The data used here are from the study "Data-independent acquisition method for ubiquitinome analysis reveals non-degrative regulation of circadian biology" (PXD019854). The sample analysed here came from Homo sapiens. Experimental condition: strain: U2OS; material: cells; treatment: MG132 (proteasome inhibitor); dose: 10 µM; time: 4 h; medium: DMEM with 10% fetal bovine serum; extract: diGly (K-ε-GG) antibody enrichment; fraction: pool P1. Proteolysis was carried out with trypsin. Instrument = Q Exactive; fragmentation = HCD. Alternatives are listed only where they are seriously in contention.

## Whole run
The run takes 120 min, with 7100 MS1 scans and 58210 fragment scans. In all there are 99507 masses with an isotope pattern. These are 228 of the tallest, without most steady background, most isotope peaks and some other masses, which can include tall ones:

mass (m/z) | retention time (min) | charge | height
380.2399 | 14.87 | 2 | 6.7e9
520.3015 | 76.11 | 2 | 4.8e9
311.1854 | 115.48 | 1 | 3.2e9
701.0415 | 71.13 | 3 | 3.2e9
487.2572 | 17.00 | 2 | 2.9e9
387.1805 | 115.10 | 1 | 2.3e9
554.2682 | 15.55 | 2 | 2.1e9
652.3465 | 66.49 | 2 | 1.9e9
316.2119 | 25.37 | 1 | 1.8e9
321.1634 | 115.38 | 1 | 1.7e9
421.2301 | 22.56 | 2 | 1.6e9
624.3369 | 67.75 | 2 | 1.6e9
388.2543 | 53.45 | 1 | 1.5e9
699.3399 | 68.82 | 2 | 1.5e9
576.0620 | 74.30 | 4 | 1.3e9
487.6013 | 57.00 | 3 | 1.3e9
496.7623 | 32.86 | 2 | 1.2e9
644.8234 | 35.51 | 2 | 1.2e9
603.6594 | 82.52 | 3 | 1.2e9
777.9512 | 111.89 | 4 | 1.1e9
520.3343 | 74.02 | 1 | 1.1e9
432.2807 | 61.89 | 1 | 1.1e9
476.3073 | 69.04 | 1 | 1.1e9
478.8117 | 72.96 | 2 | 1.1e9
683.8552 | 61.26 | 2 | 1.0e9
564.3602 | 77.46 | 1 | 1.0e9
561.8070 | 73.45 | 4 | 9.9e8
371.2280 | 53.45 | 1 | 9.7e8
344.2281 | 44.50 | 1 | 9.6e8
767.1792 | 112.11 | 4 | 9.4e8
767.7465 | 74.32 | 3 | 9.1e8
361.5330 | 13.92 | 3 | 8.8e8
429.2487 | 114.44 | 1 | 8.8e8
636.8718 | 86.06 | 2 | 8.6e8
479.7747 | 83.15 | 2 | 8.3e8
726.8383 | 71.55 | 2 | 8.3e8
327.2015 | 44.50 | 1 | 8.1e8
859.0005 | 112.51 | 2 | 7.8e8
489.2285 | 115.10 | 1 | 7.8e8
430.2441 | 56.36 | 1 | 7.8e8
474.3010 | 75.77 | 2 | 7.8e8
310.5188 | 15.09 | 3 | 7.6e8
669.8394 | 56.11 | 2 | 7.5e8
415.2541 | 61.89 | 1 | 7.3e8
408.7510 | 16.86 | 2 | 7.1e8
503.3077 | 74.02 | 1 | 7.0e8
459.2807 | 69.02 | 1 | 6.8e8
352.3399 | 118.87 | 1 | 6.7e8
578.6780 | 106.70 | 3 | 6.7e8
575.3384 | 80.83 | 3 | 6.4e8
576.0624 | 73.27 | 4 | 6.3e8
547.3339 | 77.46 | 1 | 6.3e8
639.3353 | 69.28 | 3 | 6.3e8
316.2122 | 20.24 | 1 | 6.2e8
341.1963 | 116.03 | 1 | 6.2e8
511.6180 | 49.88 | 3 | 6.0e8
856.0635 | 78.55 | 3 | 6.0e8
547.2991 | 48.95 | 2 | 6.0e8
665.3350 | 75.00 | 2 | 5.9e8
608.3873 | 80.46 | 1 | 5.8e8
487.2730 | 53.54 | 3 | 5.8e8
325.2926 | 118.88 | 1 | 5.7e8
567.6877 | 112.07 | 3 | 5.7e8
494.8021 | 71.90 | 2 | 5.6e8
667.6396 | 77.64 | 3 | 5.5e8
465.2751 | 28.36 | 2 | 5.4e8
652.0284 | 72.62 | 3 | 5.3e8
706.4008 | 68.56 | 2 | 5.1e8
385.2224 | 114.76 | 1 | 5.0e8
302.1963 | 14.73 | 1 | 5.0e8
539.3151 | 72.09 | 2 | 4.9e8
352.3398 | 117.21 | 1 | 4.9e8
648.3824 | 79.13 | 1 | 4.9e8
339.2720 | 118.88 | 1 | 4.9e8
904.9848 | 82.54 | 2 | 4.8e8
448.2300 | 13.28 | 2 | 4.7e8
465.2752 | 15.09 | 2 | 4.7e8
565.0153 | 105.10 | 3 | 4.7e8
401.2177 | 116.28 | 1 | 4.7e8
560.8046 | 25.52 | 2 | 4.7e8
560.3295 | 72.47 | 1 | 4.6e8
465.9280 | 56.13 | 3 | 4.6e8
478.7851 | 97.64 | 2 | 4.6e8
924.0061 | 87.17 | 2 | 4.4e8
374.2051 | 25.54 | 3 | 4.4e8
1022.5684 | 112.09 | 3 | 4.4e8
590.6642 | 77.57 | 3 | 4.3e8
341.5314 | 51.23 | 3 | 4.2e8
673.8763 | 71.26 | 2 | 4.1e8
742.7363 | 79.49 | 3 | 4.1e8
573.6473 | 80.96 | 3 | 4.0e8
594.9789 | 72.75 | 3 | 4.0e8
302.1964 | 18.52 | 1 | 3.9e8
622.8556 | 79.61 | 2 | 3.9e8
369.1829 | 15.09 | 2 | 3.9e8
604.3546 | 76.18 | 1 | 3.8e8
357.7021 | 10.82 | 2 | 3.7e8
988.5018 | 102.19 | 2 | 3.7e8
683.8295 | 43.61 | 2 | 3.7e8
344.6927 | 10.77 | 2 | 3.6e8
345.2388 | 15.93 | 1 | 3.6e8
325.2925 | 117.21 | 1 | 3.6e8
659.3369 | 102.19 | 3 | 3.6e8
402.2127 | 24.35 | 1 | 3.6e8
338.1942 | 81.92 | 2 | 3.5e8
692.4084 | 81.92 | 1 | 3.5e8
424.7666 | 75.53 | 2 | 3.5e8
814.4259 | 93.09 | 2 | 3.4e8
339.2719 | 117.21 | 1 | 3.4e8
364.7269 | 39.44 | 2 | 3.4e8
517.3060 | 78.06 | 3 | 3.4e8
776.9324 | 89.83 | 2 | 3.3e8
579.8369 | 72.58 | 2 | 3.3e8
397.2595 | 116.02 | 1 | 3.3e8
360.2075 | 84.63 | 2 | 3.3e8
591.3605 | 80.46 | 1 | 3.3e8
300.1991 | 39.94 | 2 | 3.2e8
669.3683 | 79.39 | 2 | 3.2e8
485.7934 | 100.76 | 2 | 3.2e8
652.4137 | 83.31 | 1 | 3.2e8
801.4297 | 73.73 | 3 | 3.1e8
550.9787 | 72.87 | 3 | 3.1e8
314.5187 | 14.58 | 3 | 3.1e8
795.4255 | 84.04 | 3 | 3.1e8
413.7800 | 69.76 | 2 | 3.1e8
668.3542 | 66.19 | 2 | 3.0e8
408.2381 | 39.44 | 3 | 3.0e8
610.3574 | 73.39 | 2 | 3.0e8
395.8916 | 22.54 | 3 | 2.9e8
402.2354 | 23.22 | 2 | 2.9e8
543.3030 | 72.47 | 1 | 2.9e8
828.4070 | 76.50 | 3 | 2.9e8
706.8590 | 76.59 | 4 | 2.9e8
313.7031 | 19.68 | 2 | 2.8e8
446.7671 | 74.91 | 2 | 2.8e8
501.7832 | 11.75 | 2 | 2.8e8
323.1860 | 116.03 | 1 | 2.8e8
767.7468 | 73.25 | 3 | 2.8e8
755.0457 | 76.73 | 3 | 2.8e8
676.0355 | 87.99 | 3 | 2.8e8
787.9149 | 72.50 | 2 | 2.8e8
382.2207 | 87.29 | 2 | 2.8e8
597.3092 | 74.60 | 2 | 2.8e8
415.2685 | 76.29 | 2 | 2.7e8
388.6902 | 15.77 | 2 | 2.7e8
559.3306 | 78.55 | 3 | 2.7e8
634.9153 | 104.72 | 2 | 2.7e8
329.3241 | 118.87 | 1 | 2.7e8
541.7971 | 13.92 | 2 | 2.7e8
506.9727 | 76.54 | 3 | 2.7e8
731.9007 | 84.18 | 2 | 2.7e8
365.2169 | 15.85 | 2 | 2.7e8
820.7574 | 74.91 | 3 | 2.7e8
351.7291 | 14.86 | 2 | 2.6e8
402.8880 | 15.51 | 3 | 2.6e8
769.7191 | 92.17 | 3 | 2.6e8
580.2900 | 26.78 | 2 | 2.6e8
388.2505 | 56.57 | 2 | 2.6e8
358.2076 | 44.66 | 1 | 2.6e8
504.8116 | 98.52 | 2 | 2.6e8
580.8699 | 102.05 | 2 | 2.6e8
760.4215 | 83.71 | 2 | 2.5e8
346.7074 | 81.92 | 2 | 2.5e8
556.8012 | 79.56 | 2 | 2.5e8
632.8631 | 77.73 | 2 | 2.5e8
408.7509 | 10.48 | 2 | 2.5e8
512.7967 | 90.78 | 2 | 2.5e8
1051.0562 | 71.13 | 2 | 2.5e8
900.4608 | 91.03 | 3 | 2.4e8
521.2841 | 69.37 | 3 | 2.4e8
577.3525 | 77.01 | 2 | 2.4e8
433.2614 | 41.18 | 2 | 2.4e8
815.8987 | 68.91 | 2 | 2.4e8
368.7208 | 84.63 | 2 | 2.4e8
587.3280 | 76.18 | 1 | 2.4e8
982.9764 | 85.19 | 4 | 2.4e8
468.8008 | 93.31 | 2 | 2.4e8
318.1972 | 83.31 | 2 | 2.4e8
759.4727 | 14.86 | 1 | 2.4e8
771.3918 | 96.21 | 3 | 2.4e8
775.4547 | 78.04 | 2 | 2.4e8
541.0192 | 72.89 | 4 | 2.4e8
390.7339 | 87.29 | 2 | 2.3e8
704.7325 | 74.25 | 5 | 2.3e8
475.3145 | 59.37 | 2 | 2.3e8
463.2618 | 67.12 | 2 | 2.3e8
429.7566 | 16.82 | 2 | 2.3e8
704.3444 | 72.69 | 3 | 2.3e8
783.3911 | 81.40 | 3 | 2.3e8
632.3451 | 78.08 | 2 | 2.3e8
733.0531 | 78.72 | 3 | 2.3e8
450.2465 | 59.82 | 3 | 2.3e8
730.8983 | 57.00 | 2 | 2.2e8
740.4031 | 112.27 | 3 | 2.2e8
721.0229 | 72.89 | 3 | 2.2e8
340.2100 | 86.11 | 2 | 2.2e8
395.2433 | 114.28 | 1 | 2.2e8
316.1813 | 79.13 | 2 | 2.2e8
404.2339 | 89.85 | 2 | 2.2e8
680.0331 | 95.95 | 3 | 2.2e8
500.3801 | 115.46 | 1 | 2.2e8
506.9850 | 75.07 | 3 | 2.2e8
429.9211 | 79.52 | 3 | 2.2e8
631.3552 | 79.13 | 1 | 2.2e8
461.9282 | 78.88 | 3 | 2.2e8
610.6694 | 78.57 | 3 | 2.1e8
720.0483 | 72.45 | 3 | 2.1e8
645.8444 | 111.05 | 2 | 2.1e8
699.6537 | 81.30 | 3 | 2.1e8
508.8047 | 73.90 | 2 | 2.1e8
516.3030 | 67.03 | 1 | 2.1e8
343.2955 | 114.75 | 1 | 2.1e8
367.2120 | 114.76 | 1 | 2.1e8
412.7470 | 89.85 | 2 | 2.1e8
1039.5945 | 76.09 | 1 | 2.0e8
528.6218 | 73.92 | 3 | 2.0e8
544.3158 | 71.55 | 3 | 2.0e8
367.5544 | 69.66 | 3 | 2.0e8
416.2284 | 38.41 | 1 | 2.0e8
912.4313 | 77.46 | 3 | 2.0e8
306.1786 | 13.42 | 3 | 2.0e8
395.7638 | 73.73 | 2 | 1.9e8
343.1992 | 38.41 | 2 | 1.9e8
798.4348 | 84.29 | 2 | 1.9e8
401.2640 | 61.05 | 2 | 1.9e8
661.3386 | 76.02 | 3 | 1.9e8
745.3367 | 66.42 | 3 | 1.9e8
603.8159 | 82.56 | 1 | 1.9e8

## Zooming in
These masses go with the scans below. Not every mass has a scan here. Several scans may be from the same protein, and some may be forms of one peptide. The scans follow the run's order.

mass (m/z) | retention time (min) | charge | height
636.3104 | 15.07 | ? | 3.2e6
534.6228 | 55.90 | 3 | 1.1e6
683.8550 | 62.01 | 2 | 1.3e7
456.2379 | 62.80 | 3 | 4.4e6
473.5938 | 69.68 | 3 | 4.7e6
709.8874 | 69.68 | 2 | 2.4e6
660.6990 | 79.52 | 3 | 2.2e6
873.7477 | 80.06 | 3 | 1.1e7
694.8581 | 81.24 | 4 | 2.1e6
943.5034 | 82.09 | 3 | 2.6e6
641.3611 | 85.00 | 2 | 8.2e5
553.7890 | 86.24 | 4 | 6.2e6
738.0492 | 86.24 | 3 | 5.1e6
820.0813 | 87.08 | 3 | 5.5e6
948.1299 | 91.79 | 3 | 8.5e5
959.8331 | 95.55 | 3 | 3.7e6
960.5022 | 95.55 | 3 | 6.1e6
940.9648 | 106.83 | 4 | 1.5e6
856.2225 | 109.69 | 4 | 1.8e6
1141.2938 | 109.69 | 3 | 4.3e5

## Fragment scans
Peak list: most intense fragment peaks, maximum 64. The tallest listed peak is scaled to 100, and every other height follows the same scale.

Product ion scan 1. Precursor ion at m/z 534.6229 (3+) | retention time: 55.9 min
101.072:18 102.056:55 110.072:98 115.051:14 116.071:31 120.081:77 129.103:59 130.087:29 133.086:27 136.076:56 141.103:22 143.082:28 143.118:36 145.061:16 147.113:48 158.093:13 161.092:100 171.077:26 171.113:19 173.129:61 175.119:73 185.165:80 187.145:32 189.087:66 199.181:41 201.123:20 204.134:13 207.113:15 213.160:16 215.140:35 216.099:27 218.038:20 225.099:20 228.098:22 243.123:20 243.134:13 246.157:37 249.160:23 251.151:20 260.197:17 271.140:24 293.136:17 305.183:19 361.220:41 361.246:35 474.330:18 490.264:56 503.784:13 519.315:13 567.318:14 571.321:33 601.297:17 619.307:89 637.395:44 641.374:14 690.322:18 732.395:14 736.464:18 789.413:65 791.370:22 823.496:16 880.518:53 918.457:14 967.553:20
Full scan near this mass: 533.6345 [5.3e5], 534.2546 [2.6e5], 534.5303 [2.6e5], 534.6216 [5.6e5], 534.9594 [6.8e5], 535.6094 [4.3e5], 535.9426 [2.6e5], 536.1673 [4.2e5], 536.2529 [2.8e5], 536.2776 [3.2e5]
Marked peaks: 101.07 = immonium Q, 102.06 = immonium E, 158.09 = y1-NH3, 175.12 = y1, 361.22 = y3, 490.26 = y4, 571.32 = b4, 601.30 = y5-H2O, 619.31 = y5, 732.40 = y6, 789.41 = y7, 918.46 = y8
Matches:
  IK[GG]SQLEGLEESVR, 0.99
Protein: Plexin-B2 (PLXNB2, O15031)
Likely co-fragmented peptide: TSGSVYITLK (2+), giving 147.11 = y1, 189.09 = b2, 260.20 = y2, 361.25 = y3, 474.33 = y4, 637.40 = y5, 736.46 = y6, 823.50 = y7, 880.52 = y8, 967.55 = y9

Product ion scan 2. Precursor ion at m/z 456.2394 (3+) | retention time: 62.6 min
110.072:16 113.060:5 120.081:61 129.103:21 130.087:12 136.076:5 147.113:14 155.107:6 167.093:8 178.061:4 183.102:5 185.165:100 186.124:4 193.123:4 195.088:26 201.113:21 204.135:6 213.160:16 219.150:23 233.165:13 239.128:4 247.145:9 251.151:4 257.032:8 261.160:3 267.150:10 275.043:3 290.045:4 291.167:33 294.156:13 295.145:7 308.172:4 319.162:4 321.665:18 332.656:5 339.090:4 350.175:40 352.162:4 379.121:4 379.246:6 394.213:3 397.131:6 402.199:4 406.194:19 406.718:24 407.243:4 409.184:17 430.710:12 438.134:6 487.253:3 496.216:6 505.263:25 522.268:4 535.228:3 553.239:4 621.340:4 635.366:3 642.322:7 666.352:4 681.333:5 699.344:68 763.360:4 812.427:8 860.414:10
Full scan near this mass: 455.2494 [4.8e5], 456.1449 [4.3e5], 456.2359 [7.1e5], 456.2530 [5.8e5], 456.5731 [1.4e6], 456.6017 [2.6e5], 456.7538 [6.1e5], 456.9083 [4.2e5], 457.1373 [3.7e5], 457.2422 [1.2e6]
Marked peaks: 120.08 = immonium F, 129.10 = y1-H2O, 130.09 = y1-NH3, 147.11 = y1, 219.15 = a2, 247.15 = b2, 319.16 = y3, 394.21 = b3, 430.71 = y7++, 487.25 = y8++, 763.36 = y6, 860.41 = y7
Matches:
  VFFLPSK[GG]DGDK, 0.98
Protein: Plexin-B2 (PLXNB2, O15031)

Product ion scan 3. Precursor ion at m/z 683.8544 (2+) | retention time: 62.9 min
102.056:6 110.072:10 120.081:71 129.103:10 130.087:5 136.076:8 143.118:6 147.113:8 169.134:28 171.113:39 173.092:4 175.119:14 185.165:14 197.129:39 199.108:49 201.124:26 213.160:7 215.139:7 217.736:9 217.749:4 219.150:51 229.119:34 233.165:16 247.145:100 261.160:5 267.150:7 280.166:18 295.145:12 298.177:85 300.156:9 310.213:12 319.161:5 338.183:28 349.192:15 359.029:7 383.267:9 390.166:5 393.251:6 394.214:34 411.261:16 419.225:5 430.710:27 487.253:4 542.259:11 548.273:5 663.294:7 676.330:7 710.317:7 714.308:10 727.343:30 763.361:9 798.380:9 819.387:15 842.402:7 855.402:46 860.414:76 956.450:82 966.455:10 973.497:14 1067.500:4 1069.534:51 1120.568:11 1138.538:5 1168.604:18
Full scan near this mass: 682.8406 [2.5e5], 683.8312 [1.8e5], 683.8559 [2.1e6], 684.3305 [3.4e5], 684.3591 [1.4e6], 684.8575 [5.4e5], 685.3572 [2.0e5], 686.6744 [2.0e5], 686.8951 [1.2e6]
The same neutral mass as scan 2, in a different charge state and at about the same time. Shared peaks include scan 2's b2, b3, y1, y3, y6, y7, y7++ and y8++.
Marked peaks: 120.08 = immonium F, 129.10 = y1-H2O, 130.09 = y1-NH3, 147.11 = y1, 219.15 = a2, 247.15 = b2, 280.17 = internal LPS-H2O, 298.18 = internal LPS, 319.16 = y3, 394.21 = b3, 430.71 = y7++, 487.25 = y8++, 542.26 = internal PSK[GG]D, 676.33 = y5, 714.31 = internal PSK[GG]DGD, 763.36 = y6, 842.40 = y7-H2O, 860.41 = y7, 973.50 = y8, 1120.57 = y9
Matches:
  VFFLPSK[GG]DGDK, 0.99
Protein: Plexin-B2 (PLXNB2, O15031)

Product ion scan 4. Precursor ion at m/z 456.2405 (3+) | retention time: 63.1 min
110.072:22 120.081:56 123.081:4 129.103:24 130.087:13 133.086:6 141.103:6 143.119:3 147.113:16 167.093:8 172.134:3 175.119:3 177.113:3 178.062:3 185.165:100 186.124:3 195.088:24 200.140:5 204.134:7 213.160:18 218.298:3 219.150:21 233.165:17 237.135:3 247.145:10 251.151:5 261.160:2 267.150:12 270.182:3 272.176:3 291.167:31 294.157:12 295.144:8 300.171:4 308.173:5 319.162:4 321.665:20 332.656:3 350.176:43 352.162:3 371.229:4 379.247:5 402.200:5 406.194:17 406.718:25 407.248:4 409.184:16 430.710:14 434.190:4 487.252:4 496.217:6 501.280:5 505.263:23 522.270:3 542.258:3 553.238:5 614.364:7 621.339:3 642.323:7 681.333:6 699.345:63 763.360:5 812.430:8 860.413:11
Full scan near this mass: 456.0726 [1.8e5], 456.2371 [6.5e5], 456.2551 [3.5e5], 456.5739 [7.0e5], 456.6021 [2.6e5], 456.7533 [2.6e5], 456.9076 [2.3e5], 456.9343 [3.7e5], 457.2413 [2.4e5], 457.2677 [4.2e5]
Same precursor as scan 2. Recurring here: scan 2's b2, y1, y3, y6, y7, y7++ and y8++.
Marked peaks: 120.08 = immonium F, 129.10 = y1-H2O, 130.09 = y1-NH3, 147.11 = y1, 219.15 = a2, 247.15 = b2, 319.16 = y3, 430.71 = y7++, 434.19 = y4, 487.25 = y8++, 763.36 = y6, 860.41 = y7
Matches:
  VFFLPSK[GG]DGDK, 0.98
Protein: Plexin-B2 (PLXNB2, O15031)

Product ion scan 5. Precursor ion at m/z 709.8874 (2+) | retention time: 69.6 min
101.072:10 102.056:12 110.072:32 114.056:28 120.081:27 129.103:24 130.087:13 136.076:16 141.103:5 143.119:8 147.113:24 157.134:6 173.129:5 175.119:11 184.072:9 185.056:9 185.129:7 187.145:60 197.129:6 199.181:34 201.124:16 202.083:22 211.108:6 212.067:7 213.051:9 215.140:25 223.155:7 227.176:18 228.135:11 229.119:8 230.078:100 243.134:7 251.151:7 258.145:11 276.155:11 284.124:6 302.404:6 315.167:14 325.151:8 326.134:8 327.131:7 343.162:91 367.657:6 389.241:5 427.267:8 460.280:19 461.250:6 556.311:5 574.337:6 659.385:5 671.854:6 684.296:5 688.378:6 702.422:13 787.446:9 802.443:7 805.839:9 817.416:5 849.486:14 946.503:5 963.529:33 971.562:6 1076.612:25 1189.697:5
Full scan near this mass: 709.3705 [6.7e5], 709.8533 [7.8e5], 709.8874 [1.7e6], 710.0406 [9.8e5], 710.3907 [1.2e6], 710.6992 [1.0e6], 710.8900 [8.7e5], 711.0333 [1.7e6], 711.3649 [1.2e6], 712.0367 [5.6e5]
Marked peaks: 102.06 = immonium E, 120.08 = immonium F, 129.10 = y1-H2O, 130.09 = y1-NH3, 147.11 = y1, 157.13 = internal AL-CO, 185.13 = internal AL, 199.18 = internal II-CO, 201.12 = internal DI-CO, 202.08 = a2, 212.07 = b2-H2O, 213.05 = b2-NH3, 215.14 = internal LE-CO, 227.18 = internal II, 228.14 = internal IN, 229.12 = internal DI, 230.08 = b2, 243.13 = internal LE, 258.15 = y2-H2O, 276.16 = y2, 315.17 = a3, 325.15 = b3-H2O, 326.13 = b3-NH3, 343.16 = b3, 389.24 = y3, 427.27 = internal K[GG]AL, 460.28 = y4, 461.25 = internal FK[GG]A, 556.31 = internal K[GG]ALE, 574.34 = internal FK[GG]AL, 702.42 = y5, 849.49 = y6, 946.50 = y7-NH3, 963.53 = y7, 1076.61 = y8, 1189.70 = y9
Matches:
  NDIINFK[GG]ALEK, 0.99
Protein: Dynein axonemal assembly factor 19 (DNAAF19, Q8IW40)

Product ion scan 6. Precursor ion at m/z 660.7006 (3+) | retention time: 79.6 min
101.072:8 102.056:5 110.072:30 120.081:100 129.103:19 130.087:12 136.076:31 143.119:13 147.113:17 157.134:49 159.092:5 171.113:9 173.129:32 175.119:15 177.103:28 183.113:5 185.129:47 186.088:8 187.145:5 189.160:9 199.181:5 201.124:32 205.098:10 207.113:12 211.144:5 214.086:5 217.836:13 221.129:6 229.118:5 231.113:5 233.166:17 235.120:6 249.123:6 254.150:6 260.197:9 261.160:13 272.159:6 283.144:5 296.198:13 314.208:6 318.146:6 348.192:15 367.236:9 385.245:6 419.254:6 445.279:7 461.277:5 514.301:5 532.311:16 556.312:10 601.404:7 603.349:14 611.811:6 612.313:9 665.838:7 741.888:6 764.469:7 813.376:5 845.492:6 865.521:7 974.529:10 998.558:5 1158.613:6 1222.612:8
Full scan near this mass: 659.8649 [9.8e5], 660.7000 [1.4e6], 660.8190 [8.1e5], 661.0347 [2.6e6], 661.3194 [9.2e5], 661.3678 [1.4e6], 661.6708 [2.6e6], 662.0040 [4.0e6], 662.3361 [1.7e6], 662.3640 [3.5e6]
Marked peaks: 101.07 = immonium Q, 102.06 = immonium E, 120.08 = immonium F, 129.10 = y1-H2O, 130.09 = y1-NH3, 147.11 = y1, 157.13 = a2, 185.13 = b2, 254.15 = internal AIS-H2O, 260.20 = y2, 272.16 = internal AIS, 296.20 = internal ISL-H2O, 314.21 = internal ISL, 348.19 = internal SLF, 367.24 = b4-H2O, 385.25 = b4, 445.28 = y4, 461.28 = internal ISLF, 514.30 = y5-H2O, 532.31 = y5, 603.35 = y6, 611.81 = y10++, 612.31 = y10++ 13C, 741.89 = y12++, 845.49 = y7, 974.53 = y8, 1158.61 = y10-CH4SO, 1222.61 = y10
Matches:
  LAISLFLTM[Oxidation]EK[GG]ASGQLK, 0.98
Protein: 3'-5' exoribonuclease HELZ2 (HELZ2, Q9BYK8)

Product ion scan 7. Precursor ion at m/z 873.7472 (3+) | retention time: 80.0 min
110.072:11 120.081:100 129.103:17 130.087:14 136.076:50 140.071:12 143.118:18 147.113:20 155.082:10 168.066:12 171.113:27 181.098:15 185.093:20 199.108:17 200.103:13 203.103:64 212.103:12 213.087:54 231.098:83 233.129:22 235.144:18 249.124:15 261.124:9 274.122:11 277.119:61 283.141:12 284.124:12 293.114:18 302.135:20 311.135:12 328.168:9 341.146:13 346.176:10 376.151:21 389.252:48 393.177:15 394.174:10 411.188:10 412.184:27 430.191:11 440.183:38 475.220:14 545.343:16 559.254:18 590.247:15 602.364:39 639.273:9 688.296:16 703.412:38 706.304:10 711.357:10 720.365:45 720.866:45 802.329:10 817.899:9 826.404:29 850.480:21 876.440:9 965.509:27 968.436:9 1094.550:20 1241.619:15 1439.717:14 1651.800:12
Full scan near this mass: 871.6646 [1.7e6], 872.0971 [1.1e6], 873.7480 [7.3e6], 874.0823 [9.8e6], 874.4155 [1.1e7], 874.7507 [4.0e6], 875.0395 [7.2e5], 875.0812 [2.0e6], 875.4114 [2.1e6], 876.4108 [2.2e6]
Marked peaks: 120.08 = immonium F, 129.10 = y1-H2O, 130.09 = y1-NH3, 136.08 = immonium Y, 147.11 = y1, 171.11 = internal PT-CO, 181.10 = internal PT-H2O, 199.11 = internal PT, 200.10 = internal AGA, 203.10 = a2, 213.09 = b2-H2O, 231.10 = b2, 249.12 = internal TF, 277.12 = internal FE, 284.12 = b3-H2O, 293.11 = internal EY, 302.14 = b3, 328.17 = internal PTF-H2O, 341.15 = b4-H2O, 346.18 = internal PTF, 389.25 = y2, 411.19 = internal PDPT, 412.18 = b5-H2O, 430.19 = b5, 440.18 = internal FEY, 475.22 = internal YVPD, 545.34 = y4, 559.25 = b6-H2O, 590.25 = internal PTFEN[Deamidated], 602.36 = y5, 688.30 = b7-H2O, 703.41 = y6, 706.30 = b7, 711.36 = y12-H2O++, 720.37 = y12++, 720.87 = y12++ 13C, 826.40 = y14++, 850.48 = y7, 965.51 = y8, 968.44 = b9, 1094.55 = y9, 1241.62 = y10, 1439.72 = y12, 1651.80 = y14
Matches:
  TEAGAFEYVPDPTFEN[Deamidated]FTGGVK[GG]K, 0.90
Protein: Plexin-B2 (PLXNB2, O15031)

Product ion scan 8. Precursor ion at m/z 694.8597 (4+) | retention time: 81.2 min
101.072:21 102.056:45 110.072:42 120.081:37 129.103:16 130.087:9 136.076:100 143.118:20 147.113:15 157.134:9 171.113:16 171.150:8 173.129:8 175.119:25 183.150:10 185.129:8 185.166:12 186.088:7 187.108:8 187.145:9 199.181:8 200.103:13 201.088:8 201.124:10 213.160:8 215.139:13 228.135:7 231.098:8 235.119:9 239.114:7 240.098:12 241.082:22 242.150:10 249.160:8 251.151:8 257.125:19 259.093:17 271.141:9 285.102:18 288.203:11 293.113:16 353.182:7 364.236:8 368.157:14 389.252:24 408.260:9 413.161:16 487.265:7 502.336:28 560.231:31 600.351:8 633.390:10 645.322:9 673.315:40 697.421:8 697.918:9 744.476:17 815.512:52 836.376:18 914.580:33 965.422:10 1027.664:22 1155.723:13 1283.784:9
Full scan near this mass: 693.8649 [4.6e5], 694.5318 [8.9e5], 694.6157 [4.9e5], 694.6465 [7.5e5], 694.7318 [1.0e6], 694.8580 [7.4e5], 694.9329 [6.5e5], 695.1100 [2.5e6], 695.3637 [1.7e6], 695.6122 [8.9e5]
Marked peaks: 101.07 = immonium Q, 102.06 = immonium E, 110.07 = immonium H, 120.08 = immonium F, 136.08 = immonium Y, 143.12 = internal VA-CO, 171.11 = internal VA, 175.12 = y1, 185.17 = internal LV-CO, 187.15 = internal LT-CO, 200.10 = internal AQ, 201.09 = internal EA, 213.16 = internal LV, 215.14 = internal LT, 231.10 = internal EE-CO, 241.08 = internal EE-H2O, 242.15 = internal QL, 257.13 = internal QQ, 259.09 = internal EE, 271.14 = internal AAQ, 285.10 = b2, 288.20 = y2, 293.11 = internal YE, 389.25 = y3, 408.26 = y6++, 413.16 = b3, 502.34 = y4, 560.23 = b4, 633.39 = y10-H2O++, 645.32 = a5, 673.32 = b5, 697.42 = y11-H2O++, 697.92 = y11-NH3++, 744.48 = y5, 815.51 = y6, 836.38 = b6, 914.58 = y7, 965.42 = b7, 1027.66 = y8, 1155.72 = y9, 1283.78 = y10
Matches:
  M[Oxidation]HQFLYEEEAAQQQLVAK[GG]LTLR, 0.99
Protein: 3'-5' exoribonuclease HELZ2 (HELZ2, Q9BYK8)

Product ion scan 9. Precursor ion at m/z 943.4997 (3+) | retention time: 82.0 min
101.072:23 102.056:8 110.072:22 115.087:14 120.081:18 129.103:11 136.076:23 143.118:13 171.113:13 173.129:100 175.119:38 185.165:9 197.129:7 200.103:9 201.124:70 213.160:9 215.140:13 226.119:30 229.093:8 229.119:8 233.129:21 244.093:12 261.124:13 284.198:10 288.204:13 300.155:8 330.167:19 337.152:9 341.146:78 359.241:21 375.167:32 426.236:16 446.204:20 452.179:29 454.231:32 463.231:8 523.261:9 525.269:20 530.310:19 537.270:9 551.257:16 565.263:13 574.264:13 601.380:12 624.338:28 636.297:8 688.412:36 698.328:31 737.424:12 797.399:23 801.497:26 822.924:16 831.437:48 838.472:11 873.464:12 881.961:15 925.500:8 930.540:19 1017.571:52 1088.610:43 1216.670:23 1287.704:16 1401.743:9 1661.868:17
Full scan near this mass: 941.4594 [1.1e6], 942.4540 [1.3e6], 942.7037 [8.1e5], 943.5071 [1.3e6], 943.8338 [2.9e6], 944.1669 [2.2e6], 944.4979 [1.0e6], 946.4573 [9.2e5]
Marked peaks: 101.07 = immonium Q, 102.06 = immonium E, 136.08 = immonium Y, 143.12 = internal AV-CO, 171.11 = internal AV, 173.13 = a2, 175.12 = y1, 185.17 = internal VL-CO, 197.13 = internal LT-H2O, 200.10 = internal AQ, 201.12 = b2, 213.16 = internal VL, 215.14 = internal LT, 226.12 = internal PQ, 229.12 = internal VE, 233.13 = internal PY-CO, 244.09 = internal QD, 261.12 = internal PY, 284.20 = internal IAV, 288.20 = y2, 300.16 = internal DIA, 330.17 = b3, 341.15 = internal PQD, 359.24 = y3, 375.17 = internal PYN, 446.20 = internal PYNA, 454.23 = internal VEPQ, 525.27 = internal PQDIA, 537.27 = b5-H2O, 574.26 = internal PYNAQ, 601.38 = y4, 624.34 = internal PQDIAV, 688.41 = y5, 801.50 = y6, 822.92 = y14-NH3++, 831.44 = y14++, 881.96 = y15++, 930.54 = y7, 1017.57 = y8, 1088.61 = y9, 1216.67 = y10, 1287.70 = y11, 1401.74 = y12, 1661.87 = y14
Matches:
  TVEPQDIAVLTPYNAQASEISK[GG]ALR, 0.99
Protein: 3'-5' exoribonuclease HELZ2 (HELZ2, Q9BYK8)

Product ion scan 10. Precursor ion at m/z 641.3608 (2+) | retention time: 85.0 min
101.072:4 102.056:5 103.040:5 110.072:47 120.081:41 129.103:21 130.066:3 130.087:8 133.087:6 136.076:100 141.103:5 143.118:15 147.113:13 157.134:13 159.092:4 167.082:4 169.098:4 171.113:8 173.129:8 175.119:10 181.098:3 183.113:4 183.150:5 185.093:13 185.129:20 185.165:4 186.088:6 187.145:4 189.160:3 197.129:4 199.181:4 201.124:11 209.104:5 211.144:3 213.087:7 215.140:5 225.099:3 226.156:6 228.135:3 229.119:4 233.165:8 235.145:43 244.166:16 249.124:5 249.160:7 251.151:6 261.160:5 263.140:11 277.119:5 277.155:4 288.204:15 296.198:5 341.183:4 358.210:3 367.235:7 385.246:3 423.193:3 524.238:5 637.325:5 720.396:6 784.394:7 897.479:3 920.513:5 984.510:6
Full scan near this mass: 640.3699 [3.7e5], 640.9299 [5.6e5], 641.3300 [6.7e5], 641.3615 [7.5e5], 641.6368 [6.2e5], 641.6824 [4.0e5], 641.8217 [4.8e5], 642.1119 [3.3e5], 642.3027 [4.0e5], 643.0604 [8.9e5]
Against scan 6, the neutral mass is about 698.37 Da lighter. Shared peaks include that scan's b2, b4 and y1. Moved by the same mass: that scan's y10 to 524.24 (y4 here).
Marked peaks: 102.06 = immonium E, 120.08 = immonium F, 129.10 = y1-H2O, 130.09 = y1-NH3, 147.11 = y1, 157.13 = a2, 185.13 = b2, 367.24 = b4-H2O, 385.25 = b4, 423.19 = y3, 524.24 = y4, 637.33 = y5, 720.40 = y6-CH4SO, 784.39 = y6, 897.48 = y7, 920.51 = y8-CH4SO, 984.51 = y8
Matches:
  LAISLFLTM[Oxidation]EK, 0.99
Protein: 3'-5' exoribonuclease HELZ2 (HELZ2, Q9BYK8)

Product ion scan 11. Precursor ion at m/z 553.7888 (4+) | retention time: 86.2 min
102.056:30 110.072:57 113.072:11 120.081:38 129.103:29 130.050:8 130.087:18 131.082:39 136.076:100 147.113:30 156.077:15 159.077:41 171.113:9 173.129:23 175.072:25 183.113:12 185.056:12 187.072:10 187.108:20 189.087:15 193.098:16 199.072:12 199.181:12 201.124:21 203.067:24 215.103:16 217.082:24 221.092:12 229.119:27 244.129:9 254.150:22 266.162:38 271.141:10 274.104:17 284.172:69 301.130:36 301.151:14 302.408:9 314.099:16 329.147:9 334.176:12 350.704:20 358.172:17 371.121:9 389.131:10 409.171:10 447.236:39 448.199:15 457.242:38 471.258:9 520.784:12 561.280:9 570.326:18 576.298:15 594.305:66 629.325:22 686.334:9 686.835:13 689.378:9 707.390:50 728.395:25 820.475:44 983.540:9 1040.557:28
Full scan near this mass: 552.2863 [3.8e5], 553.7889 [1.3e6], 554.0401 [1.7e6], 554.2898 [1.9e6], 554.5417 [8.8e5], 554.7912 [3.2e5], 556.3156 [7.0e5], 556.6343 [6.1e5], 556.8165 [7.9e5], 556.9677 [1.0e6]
Marked peaks: 102.06 = immonium E, 110.07 = immonium H, 120.08 = immonium F, 129.10 = y1-H2O, 130.09 = y1-NH3, 131.08 = a2, 136.08 = immonium Y, 147.11 = y1, 159.08 = b2, 173.13 = internal SI-CO, 175.07 = internal DS-CO, 183.11 = internal SI-H2O, 185.06 = internal DS-H2O, 187.07 = internal EG, 187.11 = internal DV-CO, 189.09 = internal SE-CO, 193.10 = internal GY-CO, 199.07 = internal SE-H2O, 201.12 = internal SI, 203.07 = internal DS, 215.10 = internal DV, 217.08 = internal SE, 221.09 = internal GY, 229.12 = internal LD, 254.15 = b3-H2O, 266.16 = y2-H2O, 274.10 = internal SEG, 284.17 = y2, 301.13 = internal YH, 334.18 = internal GYL, 358.17 = internal K[GG]D, 389.13 = internal DSEG, 447.24 = y3, 448.20 = internal FYH, 457.24 = internal K[GG]DV, 471.26 = internal IK[GG]D, 520.78 = y8++, 561.28 = internal LFYH, 570.33 = internal IK[GG]DV, 576.30 = y9-H2O++, 594.31 = y4, 629.33 = b5, 686.33 = y11++, 686.84 = y11++ 13C, 707.39 = y5, 728.40 = b6, 820.48 = y6, 983.54 = y7, 1040.56 = y8
Matches:
  ASIK[GG]DVLDSEGYLLFYHK, 0.99
Protein: Ubiquitin carboxyl-terminal hydrolase 27 (USP27X, A6NNY8) (or a close relative)

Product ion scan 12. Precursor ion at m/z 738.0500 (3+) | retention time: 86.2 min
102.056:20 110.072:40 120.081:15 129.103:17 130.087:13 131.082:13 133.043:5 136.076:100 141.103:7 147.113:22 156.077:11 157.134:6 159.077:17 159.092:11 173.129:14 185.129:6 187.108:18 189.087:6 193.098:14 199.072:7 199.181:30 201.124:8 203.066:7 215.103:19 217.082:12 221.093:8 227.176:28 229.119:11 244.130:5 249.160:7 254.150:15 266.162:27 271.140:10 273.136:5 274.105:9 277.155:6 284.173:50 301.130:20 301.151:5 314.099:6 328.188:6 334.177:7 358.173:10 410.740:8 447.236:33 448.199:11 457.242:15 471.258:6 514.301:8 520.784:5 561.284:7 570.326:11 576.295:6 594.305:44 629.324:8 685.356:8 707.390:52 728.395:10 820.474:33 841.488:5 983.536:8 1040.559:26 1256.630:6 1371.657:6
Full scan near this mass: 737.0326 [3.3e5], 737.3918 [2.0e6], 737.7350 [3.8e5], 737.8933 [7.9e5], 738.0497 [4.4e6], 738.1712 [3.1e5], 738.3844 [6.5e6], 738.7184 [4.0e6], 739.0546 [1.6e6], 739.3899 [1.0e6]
Same neutral mass as scan 11, in a different charge state and at about the same time. Recurring here: scan 11's y2, y3, y4, y5, y6, y7, y8 and y8++.
Marked peaks: 102.06 = immonium E, 110.07 = immonium H, 120.08 = immonium F, 129.10 = y1-H2O, 130.09 = y1-NH3, 131.08 = a2, 136.08 = immonium Y, 147.11 = y1, 159.08 = b2, 173.13 = internal SI-CO, 187.11 = internal DV-CO, 189.09 = internal SE-CO, 193.10 = internal GY-CO, 199.07 = internal SE-H2O, 199.18 = internal LL-CO, 201.12 = internal SI, 203.07 = internal DS, 215.10 = internal DV, 217.08 = internal SE, 221.09 = internal GY, 227.18 = internal LL, 229.12 = internal LD, 249.16 = internal YL-CO, 254.15 = b3-H2O, 266.16 = y2-H2O, 273.14 = internal YH-CO, 274.11 = internal SEG, 277.16 = internal YL, 284.17 = y2, 301.13 = internal YH, 328.19 = internal DVL, 334.18 = internal GYL, 358.17 = internal K[GG]D, 410.74 = y6++, 447.24 = y3, 448.20 = internal FYH, 457.24 = internal K[GG]DV, 471.26 = internal IK[GG]D, 514.30 = b4, 520.78 = y8++, 561.28 = internal LFYH, 570.33 = internal IK[GG]DV, 576.30 = y9-H2O++, 594.31 = y4, 629.32 = b5, 685.36 = y16+++, 707.39 = y5, 728.40 = b6, 820.47 = y6, 983.54 = y7, 1040.56 = y8, 1256.63 = y10, 1371.66 = y11
Matches:
  ASIK[GG]DVLDSEGYLLFYHK, 0.99
Protein: Ubiquitin carboxyl-terminal hydrolase 27 (USP27X, A6NNY8) (or a close relative)

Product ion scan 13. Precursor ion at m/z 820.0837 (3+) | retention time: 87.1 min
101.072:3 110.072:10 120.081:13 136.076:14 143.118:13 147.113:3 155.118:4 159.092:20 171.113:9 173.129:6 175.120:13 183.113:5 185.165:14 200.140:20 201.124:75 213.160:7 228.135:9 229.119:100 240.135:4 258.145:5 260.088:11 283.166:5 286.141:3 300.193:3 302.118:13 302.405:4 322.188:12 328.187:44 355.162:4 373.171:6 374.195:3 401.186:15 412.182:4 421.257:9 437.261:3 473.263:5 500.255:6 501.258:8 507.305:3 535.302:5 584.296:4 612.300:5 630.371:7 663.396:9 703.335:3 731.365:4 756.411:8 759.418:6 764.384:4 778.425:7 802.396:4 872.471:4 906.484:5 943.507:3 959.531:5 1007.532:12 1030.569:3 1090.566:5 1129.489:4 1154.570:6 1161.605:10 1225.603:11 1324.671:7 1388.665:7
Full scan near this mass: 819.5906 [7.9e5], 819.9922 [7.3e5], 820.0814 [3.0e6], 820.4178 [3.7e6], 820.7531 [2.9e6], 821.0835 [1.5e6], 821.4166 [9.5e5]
Marked peaks: 101.07 = immonium Q, 120.08 = immonium F, 136.08 = immonium Y, 143.12 = internal LG-CO, 171.11 = internal LG, 175.12 = y1, 185.17 = internal LV-CO, 201.12 = a2, 213.16 = internal LV, 229.12 = b2, 240.14 = internal LSG-H2O, 258.15 = internal LSG, 260.09 = internal SGD, 286.14 = internal GDL, 300.19 = a3, 322.19 = y2, 328.19 = b3, 373.17 = internal LSGD, 421.26 = y3, 663.40 = y4, 778.43 = y5, 906.48 = y6, 1007.53 = y7, 1090.57 = y8-CH4SO, 1154.57 = y8, 1161.61 = y9-CH4SO, 1225.60 = y9, 1324.67 = y10-CH4SO, 1388.67 = y10
Matches:
  DLVLSGDLGSLYAM[Oxidation]TQDK[GG]VFR, 0.99
Protein: Plexin-B2 (PLXNB2, O15031)

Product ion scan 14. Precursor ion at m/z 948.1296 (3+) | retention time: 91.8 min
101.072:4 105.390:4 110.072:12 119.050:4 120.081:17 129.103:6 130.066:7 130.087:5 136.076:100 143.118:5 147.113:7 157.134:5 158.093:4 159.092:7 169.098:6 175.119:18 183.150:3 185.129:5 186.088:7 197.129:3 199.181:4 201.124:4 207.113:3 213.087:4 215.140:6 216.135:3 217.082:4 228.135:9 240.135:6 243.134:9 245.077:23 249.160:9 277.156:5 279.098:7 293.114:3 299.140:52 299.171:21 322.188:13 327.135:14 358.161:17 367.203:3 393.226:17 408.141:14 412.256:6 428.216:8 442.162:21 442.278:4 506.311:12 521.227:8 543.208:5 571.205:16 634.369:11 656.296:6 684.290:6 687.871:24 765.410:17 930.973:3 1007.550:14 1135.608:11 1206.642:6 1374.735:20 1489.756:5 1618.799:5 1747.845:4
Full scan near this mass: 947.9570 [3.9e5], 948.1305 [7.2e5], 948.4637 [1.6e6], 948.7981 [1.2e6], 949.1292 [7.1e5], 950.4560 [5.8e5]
Marked peaks: 101.07 = immonium Q, 120.08 = immonium F, 136.08 = immonium Y, 157.13 = internal AL-CO, 158.09 = y1-NH3, 169.10 = internal PA, 175.12 = y1, 185.13 = internal AL, 186.09 = internal NA, 213.09 = internal DP, 215.14 = internal EI-CO, 217.08 = internal DE-CO, 228.14 = internal IN, 240.14 = internal PAA, 243.13 = internal EI, 245.08 = internal DE, 279.10 = internal YD, 299.14 = a2, 299.17 = internal INA, 322.19 = y2, 327.14 = b2, 358.16 = internal DEI, 393.23 = y3, 408.14 = internal YDE, 412.26 = internal IINA, 428.22 = internal NALE, 442.16 = b3, 506.31 = y4, 521.23 = internal YDEI, 543.21 = a4, 571.21 = b4, 634.37 = y5, 656.30 = a5, 684.29 = b5, 687.87 = y11++, 765.41 = y6, 930.97 = y15++, 1007.55 = y7, 1135.61 = y8, 1206.64 = y9, 1374.74 = y11, 1489.76 = y12, 1618.80 = y13, 1747.85 = y14
Matches:
  YYDEIINALEEDPAAQK[GG]MQLAFR, 0.99
Protein: Plexin-B2 (PLXNB2, O15031)

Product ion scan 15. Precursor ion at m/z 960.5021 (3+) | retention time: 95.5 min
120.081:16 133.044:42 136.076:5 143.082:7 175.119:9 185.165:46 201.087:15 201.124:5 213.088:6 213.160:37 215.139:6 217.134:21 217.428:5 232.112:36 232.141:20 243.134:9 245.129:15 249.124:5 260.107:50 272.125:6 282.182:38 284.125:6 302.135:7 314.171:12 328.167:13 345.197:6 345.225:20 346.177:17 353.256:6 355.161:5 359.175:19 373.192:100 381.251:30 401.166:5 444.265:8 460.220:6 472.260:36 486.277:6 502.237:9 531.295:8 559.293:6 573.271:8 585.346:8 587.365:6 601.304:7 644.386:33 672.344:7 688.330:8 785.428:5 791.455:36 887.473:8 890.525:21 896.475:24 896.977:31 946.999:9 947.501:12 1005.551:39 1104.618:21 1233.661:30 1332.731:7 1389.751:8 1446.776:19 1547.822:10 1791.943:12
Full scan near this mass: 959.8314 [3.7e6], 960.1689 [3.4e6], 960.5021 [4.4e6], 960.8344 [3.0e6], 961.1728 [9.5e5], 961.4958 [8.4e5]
Marked peaks: 120.08 = immonium F, 133.04 = immonium C(cam), 143.08 = internal AA, 175.12 = y1, 185.17 = a2, 201.09 = internal EA, 213.16 = b2, 215.14 = internal IE-CO, 217.13 = internal PF-CO, 232.11 = internal VC[Carbamidomethyl]-CO, 232.14 = y2, 243.13 = internal IE, 245.13 = internal PF, 249.12 = internal FT, 260.11 = internal VC[Carbamidomethyl], 272.13 = internal EAA, 284.13 = internal AET-H2O, 302.14 = internal AET, 314.17 = internal IEA, 328.17 = internal TPF-H2O, 345.20 = a3, 345.23 = y3, 346.18 = internal TPF, 359.18 = internal VC[Carbamidomethyl]V, 373.19 = b3, 401.17 = internal EAAE, 444.27 = a4, 460.22 = internal PFTGG, 472.26 = b4, 502.24 = internal C[Carbamidomethyl]VIE, 559.29 = internal PFTGGV, 585.35 = b5, 587.37 = y4, 644.39 = y5, 785.43 = b7, 791.46 = y6, 887.47 = y16-H2O++, 890.53 = y7, 896.48 = y16++, 896.98 = y16++ 13C, 947.00 = y17++, 947.50 = y17++ 13C, 1005.55 = y8, 1104.62 = y9, 1233.66 = y10, 1332.73 = y11, 1389.75 = y12, 1446.78 = y13, 1547.82 = y14, 1791.94 = y16
Matches:
  IVC[Carbamidomethyl]VIEAAETPFTGGVEVDVFGK[GG]LGR isolated at M+2, 0.99
Protein: Plexin-B2 (PLXNB2, O15031)

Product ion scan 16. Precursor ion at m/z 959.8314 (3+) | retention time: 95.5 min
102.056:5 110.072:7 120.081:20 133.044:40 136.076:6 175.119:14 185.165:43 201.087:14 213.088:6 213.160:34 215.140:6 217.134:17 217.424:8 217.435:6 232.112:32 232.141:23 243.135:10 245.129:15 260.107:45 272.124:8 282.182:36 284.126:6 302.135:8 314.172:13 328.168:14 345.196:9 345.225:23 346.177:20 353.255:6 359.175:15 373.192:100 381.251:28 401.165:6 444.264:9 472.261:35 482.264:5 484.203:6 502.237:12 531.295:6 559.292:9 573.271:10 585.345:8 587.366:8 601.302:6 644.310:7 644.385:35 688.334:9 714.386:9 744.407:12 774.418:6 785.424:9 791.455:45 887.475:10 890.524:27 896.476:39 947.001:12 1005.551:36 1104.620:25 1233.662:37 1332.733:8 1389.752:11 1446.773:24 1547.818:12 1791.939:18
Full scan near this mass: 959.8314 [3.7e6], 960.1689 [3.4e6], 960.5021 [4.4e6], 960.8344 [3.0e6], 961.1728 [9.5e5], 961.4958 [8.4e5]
Marked peaks: 102.06 = immonium E, 120.08 = immonium F, 133.04 = immonium C(cam), 175.12 = y1, 185.17 = a2, 201.09 = internal EA, 213.16 = b2, 215.14 = internal IE-CO, 217.13 = internal PF-CO, 232.11 = internal VC[Carbamidomethyl]-CO, 232.14 = y2, 243.14 = internal IE, 245.13 = internal PF, 260.11 = internal VC[Carbamidomethyl], 272.12 = internal EAA, 284.13 = internal AET-H2O, 302.14 = internal AET, 314.17 = internal IEA, 328.17 = internal TPF-H2O, 345.20 = a3, 345.23 = y3, 346.18 = internal TPF, 359.18 = internal VC[Carbamidomethyl]V, 373.19 = b3, 401.17 = internal EAAE, 444.26 = a4, 472.26 = b4, 502.24 = internal C[Carbamidomethyl]VIE, 559.29 = internal PFTGGV, 585.35 = b5, 587.37 = y4, 644.39 = y5, 714.39 = b6, 774.42 = y14++, 785.42 = b7, 791.46 = y6, 887.48 = y16-H2O++, 890.52 = y7, 896.48 = y16++, 947.00 = y17++, 1005.55 = y8, 1104.62 = y9, 1233.66 = y10, 1332.73 = y11, 1389.75 = y12, 1446.77 = y13, 1547.82 = y14, 1791.94 = y16
Matches:
  IVC[Carbamidomethyl]VIEAAETPFTGGVEVDVFGK[GG]LGR, 0.99
Protein: Plexin-B2 (PLXNB2, O15031)

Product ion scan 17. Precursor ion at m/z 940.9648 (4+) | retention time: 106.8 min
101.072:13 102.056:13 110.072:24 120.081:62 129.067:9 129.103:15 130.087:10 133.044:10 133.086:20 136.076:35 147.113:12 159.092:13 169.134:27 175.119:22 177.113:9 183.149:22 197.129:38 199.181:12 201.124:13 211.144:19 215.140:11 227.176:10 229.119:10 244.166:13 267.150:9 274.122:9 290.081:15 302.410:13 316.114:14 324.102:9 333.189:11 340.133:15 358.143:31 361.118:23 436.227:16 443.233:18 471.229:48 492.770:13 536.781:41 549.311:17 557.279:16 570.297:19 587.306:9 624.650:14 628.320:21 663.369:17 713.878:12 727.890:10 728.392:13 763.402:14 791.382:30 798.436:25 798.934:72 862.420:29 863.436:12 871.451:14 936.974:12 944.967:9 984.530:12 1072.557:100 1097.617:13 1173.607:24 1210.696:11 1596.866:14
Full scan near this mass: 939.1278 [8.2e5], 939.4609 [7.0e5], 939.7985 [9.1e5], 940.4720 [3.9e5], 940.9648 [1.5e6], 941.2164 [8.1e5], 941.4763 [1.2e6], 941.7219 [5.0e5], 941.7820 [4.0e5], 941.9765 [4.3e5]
Marked peaks: 102.06 = immonium E, 110.07 = immonium H, 120.08 = immonium F, 133.04 = immonium C(cam), 136.08 = immonium Y, 169.13 = a2, 175.12 = y1, 183.15 = internal PL-CO, 197.13 = b2, 199.18 = internal IL-CO, 201.12 = internal ID-CO, 211.14 = internal PL, 215.14 = internal LT, 227.18 = internal IL, 229.12 = internal ID, 290.08 = internal EC[Carbamidomethyl], 316.11 = internal DEA, 333.19 = y3, 361.12 = internal C[Carbamidomethyl]EA, 436.23 = b8++, 492.77 = b9++, 536.78 = y10++, 549.31 = b10++, 557.28 = y5, 587.31 = y11++, 628.32 = y6, 663.37 = b12++, 727.89 = b13++, 728.39 = b13++ 13C, 763.40 = b14++, 791.38 = y7, 798.93 = b15++, 862.42 = y8, 871.45 = b8, 936.97 = b17++, 944.97 = y17++, 984.53 = b9, 1072.56 = y10, 1097.62 = b10, 1173.61 = y11, 1210.70 = b11
Matches:
  VPVGFFSHILIDEAAQ[Deamidated]M[Oxidation]LEC[Carbamidomethyl]EALTPLAYASHGTR, 0.80
  VPVGFFSHILIDEAAQM[Oxidation]LEC[Carbamidomethyl]EALTPLAYASHGTR isolated at M+1, 0.10
Either deamidation, or the instrument picked a heavier isotope.
Protein: 3'-5' exoribonuclease HELZ2 (HELZ2, Q9BYK8)

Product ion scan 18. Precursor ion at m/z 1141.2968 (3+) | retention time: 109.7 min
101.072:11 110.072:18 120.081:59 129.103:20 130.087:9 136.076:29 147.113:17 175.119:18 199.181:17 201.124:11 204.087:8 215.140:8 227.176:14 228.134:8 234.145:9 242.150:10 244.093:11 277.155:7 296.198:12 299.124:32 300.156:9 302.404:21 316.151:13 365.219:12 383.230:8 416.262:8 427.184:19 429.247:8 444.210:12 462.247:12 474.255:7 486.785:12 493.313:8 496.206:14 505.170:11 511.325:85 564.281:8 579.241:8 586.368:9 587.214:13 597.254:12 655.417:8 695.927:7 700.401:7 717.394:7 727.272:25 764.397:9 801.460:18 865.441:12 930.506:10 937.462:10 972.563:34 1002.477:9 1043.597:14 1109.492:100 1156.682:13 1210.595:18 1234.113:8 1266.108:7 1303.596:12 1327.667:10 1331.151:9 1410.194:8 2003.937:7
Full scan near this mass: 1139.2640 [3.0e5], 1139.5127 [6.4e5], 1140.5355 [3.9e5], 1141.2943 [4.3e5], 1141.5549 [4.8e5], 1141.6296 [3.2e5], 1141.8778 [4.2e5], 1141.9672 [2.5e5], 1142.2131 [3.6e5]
Marked peaks: 101.07 = immonium Q, 110.07 = immonium H, 120.08 = immonium F, 129.10 = y1-H2O, 130.09 = y1-NH3, 147.11 = y1, 199.18 = a2, 227.18 = b2, 296.20 = b3-H2O, 365.22 = internal AVPP, 429.25 = internal SVK[GG], 462.25 = internal PGHAV, 486.79 = y10++, 511.33 = y5, 655.42 = b5, 801.46 = y8-NH3, 972.56 = y10, 1043.60 = y11, 1156.68 = y12
Matches:
  LLSVK[GG]GTLQQFVDNFFQSVLAPGHAVPPAVK, 0.60
Protein: Plexin-B2 (PLXNB2, O15031), if the peptide is right

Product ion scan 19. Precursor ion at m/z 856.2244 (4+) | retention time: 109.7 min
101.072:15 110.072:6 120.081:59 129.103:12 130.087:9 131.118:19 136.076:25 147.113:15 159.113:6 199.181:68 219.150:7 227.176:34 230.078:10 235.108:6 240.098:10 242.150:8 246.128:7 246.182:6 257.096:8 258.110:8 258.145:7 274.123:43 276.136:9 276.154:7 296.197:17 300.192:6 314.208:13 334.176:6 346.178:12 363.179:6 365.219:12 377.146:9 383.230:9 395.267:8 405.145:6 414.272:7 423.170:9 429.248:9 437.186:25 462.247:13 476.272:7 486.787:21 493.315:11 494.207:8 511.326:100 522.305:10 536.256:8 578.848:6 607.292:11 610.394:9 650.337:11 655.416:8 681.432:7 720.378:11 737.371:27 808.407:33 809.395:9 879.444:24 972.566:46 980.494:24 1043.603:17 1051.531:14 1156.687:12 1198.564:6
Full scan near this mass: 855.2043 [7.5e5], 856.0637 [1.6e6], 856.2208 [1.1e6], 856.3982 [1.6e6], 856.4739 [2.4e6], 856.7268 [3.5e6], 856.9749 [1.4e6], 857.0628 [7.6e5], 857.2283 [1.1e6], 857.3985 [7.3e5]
Marked peaks: 101.07 = immonium Q, 110.07 = immonium H, 120.08 = immonium F, 129.10 = y1-H2O, 130.09 = y1-NH3, 147.11 = y1, 159.11 = y3++, 199.18 = a2, 227.18 = b2, 230.08 = internal DN, 242.15 = internal LQ, 246.18 = y2, 276.14 = internal QF, 296.20 = b3-H2O, 300.19 = y3-NH3, 314.21 = b3, 363.18 = internal APGH, 365.22 = internal AVPP, 377.15 = internal DNF, 395.27 = b4-H2O, 414.27 = y4, 429.25 = internal SVK[GG], 462.25 = internal PGHAV, 486.79 = y10++, 511.33 = y5, 522.31 = y11++, 578.85 = y12++, 610.39 = y6, 655.42 = b5, 681.43 = y7, 972.57 = y10, 1043.60 = y11, 1156.69 = y12
Matches:
  LLSVK[GG]GTLQQFVDNFFQSVLAPGHAVPPAVK, 0.90
Protein: Plexin-B2 (PLXNB2, O15031)
Likely co-fragmented peptide: LC[Carbamidomethyl]YVALDFEQEM[Oxidation]ATAASSSSLEK (3+), giving 274.12 = b2, 276.15 = y2, 437.19 = b3, 476.27 = y4, 536.26 = b4, 607.29 = b5, 650.34 = y6, 720.38 = b6, 737.37 = y7, 808.41 = y8, 879.44 = y9, 980.49 = y10, 1051.53 = y11, 1198.56 = y12

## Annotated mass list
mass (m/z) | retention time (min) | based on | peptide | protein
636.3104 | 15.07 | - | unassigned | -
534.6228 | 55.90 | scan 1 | IK[GG]SQLEGLEESVR | PLXNB2
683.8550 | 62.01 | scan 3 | VFFLPSK[GG]DGDK | PLXNB2
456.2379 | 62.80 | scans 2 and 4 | VFFLPSK[GG]DGDK | PLXNB2
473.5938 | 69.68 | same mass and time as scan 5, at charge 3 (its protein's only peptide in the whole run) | NDIINFK[GG]ALEK | DNAAF19 (rests on one peptide)
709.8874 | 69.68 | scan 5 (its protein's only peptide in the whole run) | NDIINFK[GG]ALEK | DNAAF19 (rests on one peptide)
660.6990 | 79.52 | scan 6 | LAISLFLTM[Oxidation]EK[GG]ASGQLK | HELZ2
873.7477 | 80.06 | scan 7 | TEAGAFEYVPDPTFEN[Deamidated]FTGGVK[GG]K | PLXNB2
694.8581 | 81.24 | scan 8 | M[Oxidation]HQFLYEEEAAQQQLVAK[GG]LTLR | HELZ2
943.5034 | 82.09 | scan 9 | TVEPQDIAVLTPYNAQASEISK[GG]ALR | HELZ2
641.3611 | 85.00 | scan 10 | LAISLFLTM[Oxidation]EK | HELZ2
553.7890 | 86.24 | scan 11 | ASIK[GG]DVLDSEGYLLFYHK | USP27X (or a close relative)
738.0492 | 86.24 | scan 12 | ASIK[GG]DVLDSEGYLLFYHK | USP27X (or a close relative)
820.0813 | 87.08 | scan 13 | DLVLSGDLGSLYAM[Oxidation]TQDK[GG]VFR | PLXNB2
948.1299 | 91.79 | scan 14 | YYDEIINALEEDPAAQK[GG]MQLAFR | PLXNB2
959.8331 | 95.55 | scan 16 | IVC[Carbamidomethyl]VIEAAETPFTGGVEVDVFGK[GG]LGR | PLXNB2
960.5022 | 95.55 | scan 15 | IVC[Carbamidomethyl]VIEAAETPFTGGVEVDVFGK[GG]LGR isolated at M+2 | PLXNB2
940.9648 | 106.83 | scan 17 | VPVGFFSHILIDEAAQ[Deamidated]M[Oxidation]LEC[Carbamidomethyl]EALTPLAYASHGTR (uncertain) | HELZ2
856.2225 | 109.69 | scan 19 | LLSVK[GG]GTLQQFVDNFFQSVLAPGHAVPPAVK | PLXNB2
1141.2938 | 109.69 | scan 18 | LLSVK[GG]GTLQQFVDNFFQSVLAPGHAVPPAVK (uncertain) | PLXNB2, if the peptide is right

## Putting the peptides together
- Scans 1, 2, 3, 4, 7, 13, 14, 15, 16 and 19: 7 peptides of Plexin-B2 (PLXNB2, O15031). These scans cover residues 443-463, 858-883, 1084-1106, 1234-1246, 1284-1294, 1625-1655 and 1801-1823 of its 1838 residues. Scan 18 may belong here too.
- Scans 6, 8, 9, 10 and 17: 5 peptides of 3'-5' exoribonuclease HELZ2 (HELZ2, Q9BYK8). These scans cover residues 593-614, 903-936, 1672-1688 and 2759-2783 of its 2896 residues.